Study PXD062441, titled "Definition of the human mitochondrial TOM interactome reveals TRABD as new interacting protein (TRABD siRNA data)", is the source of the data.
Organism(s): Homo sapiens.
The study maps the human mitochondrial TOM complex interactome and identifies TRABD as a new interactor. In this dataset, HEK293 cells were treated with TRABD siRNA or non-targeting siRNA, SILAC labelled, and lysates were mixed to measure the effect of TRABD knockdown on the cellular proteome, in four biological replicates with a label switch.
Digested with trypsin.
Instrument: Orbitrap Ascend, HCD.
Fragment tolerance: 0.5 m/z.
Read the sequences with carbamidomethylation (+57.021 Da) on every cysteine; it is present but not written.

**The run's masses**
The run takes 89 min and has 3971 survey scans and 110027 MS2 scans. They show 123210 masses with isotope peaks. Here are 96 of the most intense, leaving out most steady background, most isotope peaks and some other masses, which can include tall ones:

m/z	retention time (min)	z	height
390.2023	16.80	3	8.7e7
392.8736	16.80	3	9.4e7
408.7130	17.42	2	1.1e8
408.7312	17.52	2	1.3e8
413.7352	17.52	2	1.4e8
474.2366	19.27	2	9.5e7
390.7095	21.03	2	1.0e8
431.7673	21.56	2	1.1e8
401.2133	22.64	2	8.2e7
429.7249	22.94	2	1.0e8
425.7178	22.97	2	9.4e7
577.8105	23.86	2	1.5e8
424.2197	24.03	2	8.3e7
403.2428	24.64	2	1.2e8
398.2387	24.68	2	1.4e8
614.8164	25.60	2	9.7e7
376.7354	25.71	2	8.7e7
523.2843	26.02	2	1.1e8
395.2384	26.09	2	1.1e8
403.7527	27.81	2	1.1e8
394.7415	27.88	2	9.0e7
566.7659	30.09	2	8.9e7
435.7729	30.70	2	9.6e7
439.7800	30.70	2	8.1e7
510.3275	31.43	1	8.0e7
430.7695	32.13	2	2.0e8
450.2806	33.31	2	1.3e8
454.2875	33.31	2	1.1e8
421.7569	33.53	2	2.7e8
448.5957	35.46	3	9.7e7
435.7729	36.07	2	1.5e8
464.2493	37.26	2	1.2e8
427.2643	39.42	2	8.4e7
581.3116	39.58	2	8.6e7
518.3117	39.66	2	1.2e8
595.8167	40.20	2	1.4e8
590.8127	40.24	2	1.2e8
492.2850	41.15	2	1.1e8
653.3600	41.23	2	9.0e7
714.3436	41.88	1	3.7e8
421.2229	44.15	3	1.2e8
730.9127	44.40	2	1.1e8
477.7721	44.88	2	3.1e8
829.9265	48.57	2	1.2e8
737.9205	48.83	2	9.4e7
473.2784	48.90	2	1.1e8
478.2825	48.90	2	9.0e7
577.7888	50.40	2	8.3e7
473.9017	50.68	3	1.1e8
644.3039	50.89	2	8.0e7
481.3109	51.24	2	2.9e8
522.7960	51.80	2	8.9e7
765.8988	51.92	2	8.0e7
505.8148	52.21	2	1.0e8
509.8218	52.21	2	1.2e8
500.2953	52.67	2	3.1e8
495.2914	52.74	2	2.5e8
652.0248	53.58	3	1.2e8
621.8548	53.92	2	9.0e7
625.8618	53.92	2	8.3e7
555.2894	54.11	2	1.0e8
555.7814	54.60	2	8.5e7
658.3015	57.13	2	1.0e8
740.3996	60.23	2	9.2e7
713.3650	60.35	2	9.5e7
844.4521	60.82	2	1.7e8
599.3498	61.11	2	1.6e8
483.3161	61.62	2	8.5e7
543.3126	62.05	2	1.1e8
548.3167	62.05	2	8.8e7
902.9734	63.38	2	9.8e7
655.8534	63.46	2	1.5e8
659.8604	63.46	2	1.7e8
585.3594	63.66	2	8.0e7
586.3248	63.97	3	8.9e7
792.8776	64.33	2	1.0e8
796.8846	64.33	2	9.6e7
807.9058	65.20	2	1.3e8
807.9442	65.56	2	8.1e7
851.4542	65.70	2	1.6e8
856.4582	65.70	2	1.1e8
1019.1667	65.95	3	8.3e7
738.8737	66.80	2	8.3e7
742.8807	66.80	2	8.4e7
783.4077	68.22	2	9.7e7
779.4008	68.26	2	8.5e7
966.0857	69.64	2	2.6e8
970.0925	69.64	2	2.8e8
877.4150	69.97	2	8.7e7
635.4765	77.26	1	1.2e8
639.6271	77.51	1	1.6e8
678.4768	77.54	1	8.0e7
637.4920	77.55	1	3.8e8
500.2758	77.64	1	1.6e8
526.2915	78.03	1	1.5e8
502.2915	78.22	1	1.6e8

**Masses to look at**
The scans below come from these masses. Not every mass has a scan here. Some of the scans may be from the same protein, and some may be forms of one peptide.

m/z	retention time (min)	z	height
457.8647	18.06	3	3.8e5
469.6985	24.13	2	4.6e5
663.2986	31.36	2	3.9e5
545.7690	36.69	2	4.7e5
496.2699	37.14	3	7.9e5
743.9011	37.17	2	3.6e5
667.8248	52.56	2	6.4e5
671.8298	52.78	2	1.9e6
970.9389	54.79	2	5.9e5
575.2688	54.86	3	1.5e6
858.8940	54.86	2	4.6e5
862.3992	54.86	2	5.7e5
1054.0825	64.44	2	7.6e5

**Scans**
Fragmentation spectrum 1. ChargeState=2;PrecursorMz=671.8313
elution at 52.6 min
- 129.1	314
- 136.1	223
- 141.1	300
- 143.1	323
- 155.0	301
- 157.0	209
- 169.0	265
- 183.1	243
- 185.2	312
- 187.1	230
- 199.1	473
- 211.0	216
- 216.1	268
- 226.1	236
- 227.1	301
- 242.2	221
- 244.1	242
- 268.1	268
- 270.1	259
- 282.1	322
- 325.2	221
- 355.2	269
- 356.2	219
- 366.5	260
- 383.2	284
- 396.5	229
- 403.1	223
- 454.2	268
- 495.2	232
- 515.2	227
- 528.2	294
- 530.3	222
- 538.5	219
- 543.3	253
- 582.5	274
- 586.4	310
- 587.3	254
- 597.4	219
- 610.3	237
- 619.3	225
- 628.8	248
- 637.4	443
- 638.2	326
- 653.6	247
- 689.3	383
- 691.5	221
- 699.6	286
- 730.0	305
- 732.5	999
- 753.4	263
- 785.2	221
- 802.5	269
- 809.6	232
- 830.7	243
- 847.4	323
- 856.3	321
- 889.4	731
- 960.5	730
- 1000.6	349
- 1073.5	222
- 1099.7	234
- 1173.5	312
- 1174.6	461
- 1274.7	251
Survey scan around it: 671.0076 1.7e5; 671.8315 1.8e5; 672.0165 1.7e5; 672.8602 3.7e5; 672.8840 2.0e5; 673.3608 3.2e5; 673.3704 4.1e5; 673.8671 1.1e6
Fragment ions:
- 155.0: y1 +K[Label:13C(6)15N(2)]
- 689.3: y5
- 802.5: y6 +L
- 889.4: y7 +S
- 960.5: y8 +A
- 1073.5: y9 +L
- 1174.6: y10 +T
- 169.0: b2 +AP
- 270.1: b3 +T
- 383.2: b4 +L
- 454.2: b5 +A
- 268.1: y2-H2O
- 543.3: y4-NH3
- 141.1: a2
- 242.2: a3
- 355.2: a4
Assignment: APTLASLENCMK[Label:13C(6)15N(2)], probability 99%
From: Translocation protein SEC63 homolog (SEC63, Q9UGP8)

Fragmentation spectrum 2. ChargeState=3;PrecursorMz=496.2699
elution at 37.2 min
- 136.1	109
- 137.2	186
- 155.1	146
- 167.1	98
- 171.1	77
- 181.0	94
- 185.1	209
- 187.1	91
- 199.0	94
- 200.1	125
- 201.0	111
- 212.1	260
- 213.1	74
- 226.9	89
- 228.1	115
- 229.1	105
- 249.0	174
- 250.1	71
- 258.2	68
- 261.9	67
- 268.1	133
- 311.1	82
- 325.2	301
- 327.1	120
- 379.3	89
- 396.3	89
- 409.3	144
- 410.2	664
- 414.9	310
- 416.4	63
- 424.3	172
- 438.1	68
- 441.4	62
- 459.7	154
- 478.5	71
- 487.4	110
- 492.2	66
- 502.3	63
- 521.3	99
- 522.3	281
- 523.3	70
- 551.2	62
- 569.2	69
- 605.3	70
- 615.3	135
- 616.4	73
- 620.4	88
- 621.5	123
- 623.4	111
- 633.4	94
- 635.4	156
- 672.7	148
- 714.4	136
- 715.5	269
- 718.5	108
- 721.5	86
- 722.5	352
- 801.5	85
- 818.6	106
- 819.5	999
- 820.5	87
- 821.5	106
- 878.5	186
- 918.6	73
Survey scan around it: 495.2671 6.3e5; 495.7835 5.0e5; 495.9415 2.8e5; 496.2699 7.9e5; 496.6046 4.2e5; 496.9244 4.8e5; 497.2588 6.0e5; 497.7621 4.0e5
Fragment ions:
- 185.1: y1 +R[Label:13C(6)15N(4)]
- 522.3: y4 +SNK[Label:13C(6)15N(2)]
- 261.9: y4^2
- 635.4: y5 +I
- 722.5: y6 +S
- 819.5: y7 +P
- 410.2: y7^2
- 918.6: y8 +V
- 459.7: y8^2
- 414.9: y11^3 +PNL
- 569.2: b5
- 438.1: b4-H2O
- 551.2: b5-H2O
- 523.3: y4 13C
- 820.5: y7 13C
Assignment: EDPNLVPSISNK[Label:13C(6)15N(2)]R[Label:13C(6)15N(4)], probability 99%
From: Cytochrome c oxidase subunit 5B, mitochondrial (COX5B, P10606)

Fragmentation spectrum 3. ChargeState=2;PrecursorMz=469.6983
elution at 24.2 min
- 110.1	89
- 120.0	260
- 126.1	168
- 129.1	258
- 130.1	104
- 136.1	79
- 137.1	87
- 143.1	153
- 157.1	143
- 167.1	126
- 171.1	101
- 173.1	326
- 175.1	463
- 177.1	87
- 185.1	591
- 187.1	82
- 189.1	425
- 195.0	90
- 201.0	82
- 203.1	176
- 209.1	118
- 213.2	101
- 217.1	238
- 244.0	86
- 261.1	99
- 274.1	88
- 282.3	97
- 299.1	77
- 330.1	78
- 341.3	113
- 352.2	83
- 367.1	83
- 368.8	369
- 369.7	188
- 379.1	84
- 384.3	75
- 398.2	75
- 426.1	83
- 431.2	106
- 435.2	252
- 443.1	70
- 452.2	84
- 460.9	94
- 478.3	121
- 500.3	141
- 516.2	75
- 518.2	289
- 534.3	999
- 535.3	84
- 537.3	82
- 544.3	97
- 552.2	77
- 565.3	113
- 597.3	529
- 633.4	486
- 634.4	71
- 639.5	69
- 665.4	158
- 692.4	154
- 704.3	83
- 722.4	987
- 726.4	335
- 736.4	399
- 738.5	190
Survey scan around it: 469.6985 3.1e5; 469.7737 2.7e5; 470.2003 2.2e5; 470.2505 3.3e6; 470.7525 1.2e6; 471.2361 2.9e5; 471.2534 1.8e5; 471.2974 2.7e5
Fragment ions:
- 185.1: y1 +R[Label:13C(6)15N(4)]
- 431.2: y3 +MD
- 518.2: y4 +S
- 665.4: y5 +F
- 722.4: y6 +G
- 426.1: y7^2 +E
- 217.1: b2 +SE
- 274.1: b3 +G
- 167.1: y1-H2O
- 704.3: y6-H2O
- 189.1: a2
- 460.9: precursor-H2O^2
- 120.0: imm(F)
Assignment: SEGFSMDR[Label:13C(6)15N(4)], probability 99%
From: Hepatoma-derived growth factor-related protein 2 (HDGFL2, Q7Z4V5)

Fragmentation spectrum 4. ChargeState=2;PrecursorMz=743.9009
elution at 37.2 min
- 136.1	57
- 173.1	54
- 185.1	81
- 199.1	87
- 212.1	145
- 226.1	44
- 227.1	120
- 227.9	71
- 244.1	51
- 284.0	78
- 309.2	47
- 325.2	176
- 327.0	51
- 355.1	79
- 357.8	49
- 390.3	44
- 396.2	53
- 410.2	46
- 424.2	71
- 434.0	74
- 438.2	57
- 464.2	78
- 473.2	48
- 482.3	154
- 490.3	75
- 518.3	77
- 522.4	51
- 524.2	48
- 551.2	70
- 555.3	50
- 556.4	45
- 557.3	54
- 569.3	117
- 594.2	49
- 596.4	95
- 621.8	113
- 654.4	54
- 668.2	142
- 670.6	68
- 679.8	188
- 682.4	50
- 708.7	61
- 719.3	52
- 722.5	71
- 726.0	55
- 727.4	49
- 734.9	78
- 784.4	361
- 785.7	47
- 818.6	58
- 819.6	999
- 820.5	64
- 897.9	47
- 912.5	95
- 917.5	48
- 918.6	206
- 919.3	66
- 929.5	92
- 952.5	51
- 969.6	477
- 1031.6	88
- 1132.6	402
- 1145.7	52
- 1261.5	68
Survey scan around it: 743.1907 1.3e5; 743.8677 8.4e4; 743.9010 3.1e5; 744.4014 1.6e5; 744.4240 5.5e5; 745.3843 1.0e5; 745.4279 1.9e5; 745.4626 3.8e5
Same neutral mass as scan 2, at another charge and at about the same time. Recurring here: scan 2's b5, y1, y4, y6, y7, y7^2 and y8.
Fragment ions:
- 185.1: y1 +R[Label:13C(6)15N(4)]
- 522.4: y4 +SNK[Label:13C(6)15N(2)]
- 722.5: y6 +SI
- 819.6: y7 +P
- 410.2: y7^2
- 918.6: y8 +V
- 1031.6: y9 +L
- 1145.7: y10 +N
- 621.8: y11^2 +P
- 679.8: y12^2 +D
- 569.3: b5
- 668.2: b6 +V
- 227.1: b2-H2O
- 438.2: b4-H2O
- 551.2: b5-H2O
- 734.9: precursor-H2O^2
- 820.5: y7 13C
Assignment: EDPNLVPSISNK[Label:13C(6)15N(2)]R[Label:13C(6)15N(4)], probability 99%
From: Cytochrome c oxidase subunit 5B, mitochondrial (COX5B, P10606)

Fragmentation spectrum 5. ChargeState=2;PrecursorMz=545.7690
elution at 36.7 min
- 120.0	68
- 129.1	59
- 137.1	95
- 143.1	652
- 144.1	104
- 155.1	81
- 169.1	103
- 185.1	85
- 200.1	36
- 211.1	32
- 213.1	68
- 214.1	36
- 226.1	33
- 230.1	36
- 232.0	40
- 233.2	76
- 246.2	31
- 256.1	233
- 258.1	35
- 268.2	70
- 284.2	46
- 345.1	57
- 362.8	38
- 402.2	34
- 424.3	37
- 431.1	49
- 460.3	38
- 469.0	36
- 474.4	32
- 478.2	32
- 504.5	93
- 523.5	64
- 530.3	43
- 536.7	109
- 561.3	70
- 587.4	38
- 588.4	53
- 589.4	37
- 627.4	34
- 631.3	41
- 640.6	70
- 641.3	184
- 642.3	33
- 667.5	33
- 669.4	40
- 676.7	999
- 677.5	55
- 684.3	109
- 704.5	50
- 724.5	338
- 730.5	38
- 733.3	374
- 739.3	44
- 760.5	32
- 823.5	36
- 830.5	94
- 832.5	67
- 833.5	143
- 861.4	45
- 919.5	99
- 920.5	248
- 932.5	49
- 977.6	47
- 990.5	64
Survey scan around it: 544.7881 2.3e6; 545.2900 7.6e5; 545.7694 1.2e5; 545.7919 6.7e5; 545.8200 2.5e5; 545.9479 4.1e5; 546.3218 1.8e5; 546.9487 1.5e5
Fragment ions:
- 155.1: y1 +K[Label:13C(6)15N(2)]
- 284.2: y2 +E
- 530.3: y4 +VF
- 730.5: y6 +AE
- 861.4: y7 +M
- 230.1: b2 +QT
- 561.3: b5 +MAE
- 137.1: y1-H2O
- 641.3: y5-H2O
- 213.1: b2-NH3
- 919.5: b8-NH3
- 536.7: precursor-H2O^2
- 120.0: imm(F)
Assignment: QTMAEVFEK[Label:13C(6)15N(2)], probability 85%; alternatively none of these, probability 15%
From: Translocation protein SEC63 homolog (SEC63, Q9UGP8)

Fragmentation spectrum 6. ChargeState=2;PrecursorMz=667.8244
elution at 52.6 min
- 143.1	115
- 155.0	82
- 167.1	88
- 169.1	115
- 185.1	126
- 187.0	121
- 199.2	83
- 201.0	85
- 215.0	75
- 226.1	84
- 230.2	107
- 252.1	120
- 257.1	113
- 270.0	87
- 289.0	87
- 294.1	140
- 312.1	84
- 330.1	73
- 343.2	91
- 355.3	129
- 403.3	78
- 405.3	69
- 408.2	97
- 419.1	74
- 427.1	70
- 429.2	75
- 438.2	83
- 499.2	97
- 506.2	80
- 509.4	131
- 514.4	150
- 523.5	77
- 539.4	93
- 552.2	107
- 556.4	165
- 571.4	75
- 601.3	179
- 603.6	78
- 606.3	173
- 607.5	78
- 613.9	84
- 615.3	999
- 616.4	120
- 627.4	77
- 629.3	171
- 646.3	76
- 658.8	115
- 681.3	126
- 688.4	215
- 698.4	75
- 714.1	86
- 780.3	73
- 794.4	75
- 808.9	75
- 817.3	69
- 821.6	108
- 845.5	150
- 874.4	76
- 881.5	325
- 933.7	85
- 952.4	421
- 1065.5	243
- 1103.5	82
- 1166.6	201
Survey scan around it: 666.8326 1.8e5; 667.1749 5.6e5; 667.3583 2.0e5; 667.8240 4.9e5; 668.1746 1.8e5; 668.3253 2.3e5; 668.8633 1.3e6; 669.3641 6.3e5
Compared with scan 1, the neutral mass is about 8.01 Da lighter. Shared peaks include that scan's b2 and b3. Moved by the same mass: scan 1's y5 to 681.3, y6 to 794.4, y7 to 881.5, y8 to 952.4, y9 to 1065.5.
Fragment ions:
- 438.2: y3 +CMK
- 552.2: y4 +N
- 681.3: y5 +E
- 794.4: y6 +L
- 881.5: y7 +S
- 952.4: y8 +A
- 1065.5: y9 +L
- 1166.6: y10 +T
- 169.1: b2 +AP
- 270.0: b3 +T
- 252.1: b3-H2O
- 355.3: a4
- 658.8: precursor-H2O^2
Assignment: APTLASLENCMK, probability 99%
From: Translocation protein SEC63 homolog (SEC63, Q9UGP8)

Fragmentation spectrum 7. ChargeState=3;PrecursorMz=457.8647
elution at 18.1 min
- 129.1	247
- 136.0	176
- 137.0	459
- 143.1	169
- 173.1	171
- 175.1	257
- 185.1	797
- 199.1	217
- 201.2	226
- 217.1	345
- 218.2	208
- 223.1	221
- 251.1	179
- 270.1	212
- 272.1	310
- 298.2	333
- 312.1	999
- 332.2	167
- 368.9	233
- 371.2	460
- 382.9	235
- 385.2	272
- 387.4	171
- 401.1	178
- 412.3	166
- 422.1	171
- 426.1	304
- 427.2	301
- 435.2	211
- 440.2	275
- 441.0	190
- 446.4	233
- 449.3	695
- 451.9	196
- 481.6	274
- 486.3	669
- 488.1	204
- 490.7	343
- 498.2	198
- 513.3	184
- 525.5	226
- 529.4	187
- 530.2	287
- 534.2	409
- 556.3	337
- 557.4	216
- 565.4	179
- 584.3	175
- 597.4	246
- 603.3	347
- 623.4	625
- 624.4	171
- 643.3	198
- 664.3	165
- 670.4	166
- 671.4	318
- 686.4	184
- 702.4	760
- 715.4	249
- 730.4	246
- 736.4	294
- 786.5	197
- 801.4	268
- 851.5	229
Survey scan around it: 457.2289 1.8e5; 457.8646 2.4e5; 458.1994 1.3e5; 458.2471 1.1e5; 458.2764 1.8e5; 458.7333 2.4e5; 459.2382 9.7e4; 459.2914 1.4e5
Fragment ions:
- 185.1: y1 +R[Label:13C(6)15N(4)]
- 371.2: y3 +SV
- 486.3: y4 +D
- 623.4: y5 +H
- 736.4: y6 +L
- 368.9: y6^2
- 851.5: y7 +D
- 426.1: y7^2
- 490.7: y8^2 +E
- 534.2: y9^2 +S
- 451.9: precursor-H2O^3
- 624.4: y5 13C
Assignment: CGSSEDLHDSVR[Label:13C(6)15N(4)], probability 99%
From: Hepatoma-derived growth factor-related protein 2 (HDGFL2, Q7Z4V5)

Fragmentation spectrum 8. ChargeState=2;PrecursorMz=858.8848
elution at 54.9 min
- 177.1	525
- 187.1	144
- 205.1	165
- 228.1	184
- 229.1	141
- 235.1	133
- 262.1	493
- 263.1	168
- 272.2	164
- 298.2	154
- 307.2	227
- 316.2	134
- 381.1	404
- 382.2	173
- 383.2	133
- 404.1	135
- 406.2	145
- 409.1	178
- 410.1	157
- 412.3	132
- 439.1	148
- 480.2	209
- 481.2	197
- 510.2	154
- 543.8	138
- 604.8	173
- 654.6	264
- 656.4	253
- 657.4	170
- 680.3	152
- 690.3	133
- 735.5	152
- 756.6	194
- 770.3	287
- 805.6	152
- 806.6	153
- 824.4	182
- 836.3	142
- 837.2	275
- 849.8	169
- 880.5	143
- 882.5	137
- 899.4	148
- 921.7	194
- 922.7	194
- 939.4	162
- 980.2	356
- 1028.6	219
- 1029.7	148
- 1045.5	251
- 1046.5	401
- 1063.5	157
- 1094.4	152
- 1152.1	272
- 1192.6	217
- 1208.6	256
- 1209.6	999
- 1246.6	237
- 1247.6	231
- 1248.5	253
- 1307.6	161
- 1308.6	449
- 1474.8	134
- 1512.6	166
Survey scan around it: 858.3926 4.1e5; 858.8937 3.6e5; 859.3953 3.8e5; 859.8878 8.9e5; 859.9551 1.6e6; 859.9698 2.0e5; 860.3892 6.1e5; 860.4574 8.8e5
Fragment ions:
- 404.1: y4
- 656.4: y6 +HD
- 770.3: y7 +N
- 899.4: y8 +Q[Deamidated]
- 1046.5: y9 +F
- 1209.6: y10 +Y
- 1308.6: y11 +V
- 1512.6: y13 +GF
- 205.1: b2 +GF
- 409.1: b4 +GF
- 316.2: y3-NH3
- 187.1: b2-H2O
- 177.1: a2
- 381.1: a4
- 480.2: a5
- 262.1: y2 or b3
- 849.8: precursor-H2O^2
Assignment: GFGFVYFQ[Deamidated]NHDAADK, probability 65%; alternatively GFGFVYFQN[Deamidated]HDAADK, probability 20%; alternatively none of these, probability 15%
From: Heterogeneous nuclear ribonucleoprotein A0 (HNRNPA0, Q13151), if the peptide is right

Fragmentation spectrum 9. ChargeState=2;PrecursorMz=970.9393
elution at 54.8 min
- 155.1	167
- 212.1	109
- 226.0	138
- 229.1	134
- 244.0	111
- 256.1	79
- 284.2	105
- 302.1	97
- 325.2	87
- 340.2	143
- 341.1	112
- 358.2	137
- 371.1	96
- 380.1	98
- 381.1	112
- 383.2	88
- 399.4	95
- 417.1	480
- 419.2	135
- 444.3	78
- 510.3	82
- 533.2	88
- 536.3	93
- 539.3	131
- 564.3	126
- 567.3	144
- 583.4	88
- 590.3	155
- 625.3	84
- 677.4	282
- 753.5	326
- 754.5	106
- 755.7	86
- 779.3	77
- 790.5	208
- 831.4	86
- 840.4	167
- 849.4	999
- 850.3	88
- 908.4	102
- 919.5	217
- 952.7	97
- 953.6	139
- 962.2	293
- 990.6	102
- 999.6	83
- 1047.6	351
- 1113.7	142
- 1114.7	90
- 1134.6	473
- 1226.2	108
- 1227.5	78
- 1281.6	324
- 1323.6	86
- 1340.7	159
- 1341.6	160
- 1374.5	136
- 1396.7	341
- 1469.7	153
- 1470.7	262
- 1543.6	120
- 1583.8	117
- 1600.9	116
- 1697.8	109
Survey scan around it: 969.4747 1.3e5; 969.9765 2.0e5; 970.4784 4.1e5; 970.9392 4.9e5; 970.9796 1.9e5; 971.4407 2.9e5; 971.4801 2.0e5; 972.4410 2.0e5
Fragment ions:
- 155.1: y1 +K[Label:13C(6)15N(2)]
- 256.1: y2 +T
- 419.2: y3 +Y
- 533.2: y4 +N
- 590.3: y5 +G
- 677.4: y6 +S
- 790.5: y7 +I
- 919.5: y8 +E
- 990.6: y9 +A
- 1047.6: y10 +G
- 1134.6: y11 +S
- 1281.6: y12 +F
- 1396.7: y13 +D
- 1543.6: y14 +F
- 1600.9: y15 +G
- 1697.8: y16 +P
- 849.4: y16^2
- 244.0: b2 +EN
- 1583.8: y15-NH3
- 380.1: b4-H2O
- 381.1: b4-NH3
- 779.3: a7
- 1323.6: a13
- 962.2: precursor-H2O^2
Assignment: ENPGFDFSGAEISGNYTK[Label:13C(6)15N(2)], probability 99%
From: NudC domain-containing protein 2 (NUDCD2, Q8WVJ2)

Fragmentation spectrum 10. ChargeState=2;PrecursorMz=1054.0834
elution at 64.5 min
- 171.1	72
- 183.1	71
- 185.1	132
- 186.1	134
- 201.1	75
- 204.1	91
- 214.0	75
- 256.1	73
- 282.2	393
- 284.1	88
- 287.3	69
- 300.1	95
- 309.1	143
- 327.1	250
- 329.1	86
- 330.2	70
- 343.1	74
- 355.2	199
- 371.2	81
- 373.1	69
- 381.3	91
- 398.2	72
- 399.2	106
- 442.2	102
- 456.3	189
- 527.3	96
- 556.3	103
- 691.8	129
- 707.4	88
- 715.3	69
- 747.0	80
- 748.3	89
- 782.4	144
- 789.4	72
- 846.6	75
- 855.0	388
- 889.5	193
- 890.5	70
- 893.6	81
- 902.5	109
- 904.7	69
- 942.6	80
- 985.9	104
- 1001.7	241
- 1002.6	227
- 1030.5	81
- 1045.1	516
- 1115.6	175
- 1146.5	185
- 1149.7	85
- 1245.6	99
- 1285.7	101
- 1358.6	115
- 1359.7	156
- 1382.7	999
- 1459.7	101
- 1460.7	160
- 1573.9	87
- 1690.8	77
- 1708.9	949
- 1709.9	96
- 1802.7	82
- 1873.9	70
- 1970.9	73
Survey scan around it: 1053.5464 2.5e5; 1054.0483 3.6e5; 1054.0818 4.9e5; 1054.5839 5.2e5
Fragment ions:
- 185.1: y1 +R[Label:13C(6)15N(4)]
- 456.3: y4 +GTL
- 715.3: y7 +SGD
- 889.5: y9 +SS
- 1115.6: y11 +LL
- 1285.7: y13 +GL
- 1382.7: y14 +P
- 691.8: y14^2
- 1708.9: y17 +PTQ
- 855.0: y17^2
- 904.7: y18^2 +V
- 201.1: b2 +IS
- 300.1: b3 +V
- 747.0: y15-H2O^2
- 183.1: b2-H2O
- 282.2: b3-H2O
- 707.4: b7-H2O
- 371.2: a4
- 381.3: b4-H2O or y3-H2O
- 399.2: y3 or b4
- 1045.1: precursor-H2O^2
- 890.5: y9 13C
- 1709.9: y17 13C
Assignment: ISVVPTQPGLLLSSSGDGTLR[Label:13C(6)15N(4)], probability 99%
From: tRNA (guanine-N(7)-)-methyltransferase non-catalytic subunit WDR4 (WDR4, P57081)

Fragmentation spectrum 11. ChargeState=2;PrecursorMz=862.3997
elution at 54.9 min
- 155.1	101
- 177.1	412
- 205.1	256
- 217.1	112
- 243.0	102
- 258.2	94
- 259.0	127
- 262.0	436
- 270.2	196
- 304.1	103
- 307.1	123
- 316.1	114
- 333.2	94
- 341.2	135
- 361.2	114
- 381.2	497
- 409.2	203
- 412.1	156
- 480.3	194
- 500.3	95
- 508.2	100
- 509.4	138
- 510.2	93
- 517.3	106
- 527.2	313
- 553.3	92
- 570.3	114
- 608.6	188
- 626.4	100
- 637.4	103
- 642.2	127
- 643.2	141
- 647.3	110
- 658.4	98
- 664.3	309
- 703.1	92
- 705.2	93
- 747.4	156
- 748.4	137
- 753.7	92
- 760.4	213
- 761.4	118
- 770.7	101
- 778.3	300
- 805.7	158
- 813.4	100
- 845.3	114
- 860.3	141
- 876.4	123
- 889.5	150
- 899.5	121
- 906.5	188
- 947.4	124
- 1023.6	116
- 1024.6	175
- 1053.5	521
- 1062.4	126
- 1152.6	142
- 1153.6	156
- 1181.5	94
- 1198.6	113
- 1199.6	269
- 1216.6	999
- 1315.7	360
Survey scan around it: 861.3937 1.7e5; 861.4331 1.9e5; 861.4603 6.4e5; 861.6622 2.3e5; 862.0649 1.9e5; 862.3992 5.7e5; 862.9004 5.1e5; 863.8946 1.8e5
Fragment ions:
- 155.1: y1 +K[Label:13C(6)15N(2)]
- 270.2: y2 +D
- 341.2: y3 +A
- 412.1: y4 +A
- 527.2: y5 +D
- 664.3: y6 +H
- 778.3: y7 +N
- 906.5: y8 +Q
- 1053.5: y9 +F
- 1216.6: y10 +Y
- 1315.7: y11 +V
- 658.4: y11^2
- 205.1: b2 +GF
- 262.0: b3 +G
- 409.2: b4 +F
- 508.2: b5 +V
- 647.3: y6-NH3
- 177.1: a2
- 381.2: a4
- 480.3: a5
- 643.2: a6
- 760.4: y7-H2O or y13^2
Assignment: GFGFVYFQNHDAADK[Label:13C(6)15N(2)], probability 99%
From: Heterogeneous nuclear ribonucleoprotein A0 (HNRNPA0, Q13151)

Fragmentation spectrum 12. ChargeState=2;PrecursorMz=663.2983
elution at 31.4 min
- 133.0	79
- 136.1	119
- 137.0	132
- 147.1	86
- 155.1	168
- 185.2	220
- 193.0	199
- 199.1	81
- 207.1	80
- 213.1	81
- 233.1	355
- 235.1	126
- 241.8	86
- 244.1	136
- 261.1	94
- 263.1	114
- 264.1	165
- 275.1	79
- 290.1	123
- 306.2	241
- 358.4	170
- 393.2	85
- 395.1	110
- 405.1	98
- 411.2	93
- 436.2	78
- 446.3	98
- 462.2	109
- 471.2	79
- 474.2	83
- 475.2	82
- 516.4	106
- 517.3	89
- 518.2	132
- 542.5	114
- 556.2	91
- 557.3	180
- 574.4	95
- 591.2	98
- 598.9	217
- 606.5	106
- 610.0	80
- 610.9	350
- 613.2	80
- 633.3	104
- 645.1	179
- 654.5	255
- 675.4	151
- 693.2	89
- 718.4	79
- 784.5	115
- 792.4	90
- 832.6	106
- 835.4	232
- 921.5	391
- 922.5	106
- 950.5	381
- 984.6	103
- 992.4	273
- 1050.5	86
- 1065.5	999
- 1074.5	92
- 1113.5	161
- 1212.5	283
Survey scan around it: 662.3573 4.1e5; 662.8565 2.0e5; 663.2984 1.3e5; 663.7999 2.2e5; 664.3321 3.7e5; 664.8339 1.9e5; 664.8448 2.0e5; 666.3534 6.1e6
Fragment ions:
- 155.1: y1 +K[Label:13C(6)15N(2)]
- 446.3: y3 +QY
- 574.4: y4 +Q
- 675.4: y5 +T
- 835.4: y6 +C
- 950.5: y7 +D
- 1065.5: y8 +D
- 1212.5: y9 +F
- 261.1: b2 +LF
- 137.0: y1-H2O
- 557.3: y4-NH3
- 633.3: b5-H2O
- 233.1: a2
- 654.5: precursor-H2O^2
- 136.1: imm(Y)
Assignment: LFDDCTQQYK[Label:13C(6)15N(2)], probability 99%
From: Serine/threonine-protein phosphatase 2A 56 kDa regulatory subunit delta isoform (PPP2R5D, Q14738)

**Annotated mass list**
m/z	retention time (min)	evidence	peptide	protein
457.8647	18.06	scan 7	CGSSEDLHDSVR[Label:13C(6)15N(4)]	HDGFL2
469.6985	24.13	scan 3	SEGFSMDR[Label:13C(6)15N(4)]	HDGFL2
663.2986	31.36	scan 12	LFDDCTQQYK[Label:13C(6)15N(2)]	PPP2R5D
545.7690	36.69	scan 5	QTMAEVFEK[Label:13C(6)15N(2)]	SEC63
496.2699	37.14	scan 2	EDPNLVPSISNK[Label:13C(6)15N(2)]R[Label:13C(6)15N(4)]	COX5B
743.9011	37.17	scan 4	EDPNLVPSISNK[Label:13C(6)15N(2)]R[Label:13C(6)15N(4)]	COX5B
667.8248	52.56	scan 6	APTLASLENCMK	SEC63
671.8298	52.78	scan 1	APTLASLENCMK[Label:13C(6)15N(2)]	SEC63
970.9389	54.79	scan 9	ENPGFDFSGAEISGNYTK[Label:13C(6)15N(2)]	NUDCD2
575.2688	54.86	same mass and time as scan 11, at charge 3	GFGFVYFQNHDAADK[Label:13C(6)15N(2)]	HNRNPA0
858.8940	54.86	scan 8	GFGFVYFQ[Deamidated]NHDAADK (uncertain)	HNRNPA0, if the peptide is right
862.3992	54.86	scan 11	GFGFVYFQNHDAADK[Label:13C(6)15N(2)]	HNRNPA0
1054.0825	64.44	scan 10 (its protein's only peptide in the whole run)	ISVVPTQPGLLLSSSGDGTLR[Label:13C(6)15N(4)]	WDR4 (rests on one peptide)

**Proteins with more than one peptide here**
- Scans 1, 5 and 6: 2 peptides of Translocation protein SEC63 homolog (SEC63, Q9UGP8). These scans cover residues 357-368 and 477-485 of its 760 residues.
- Scans 3 and 7: 2 peptides of Hepatoma-derived growth factor-related protein 2 (HDGFL2, Q7Z4V5). These scans cover residues 454-461 and 631-642 of its 671 residues.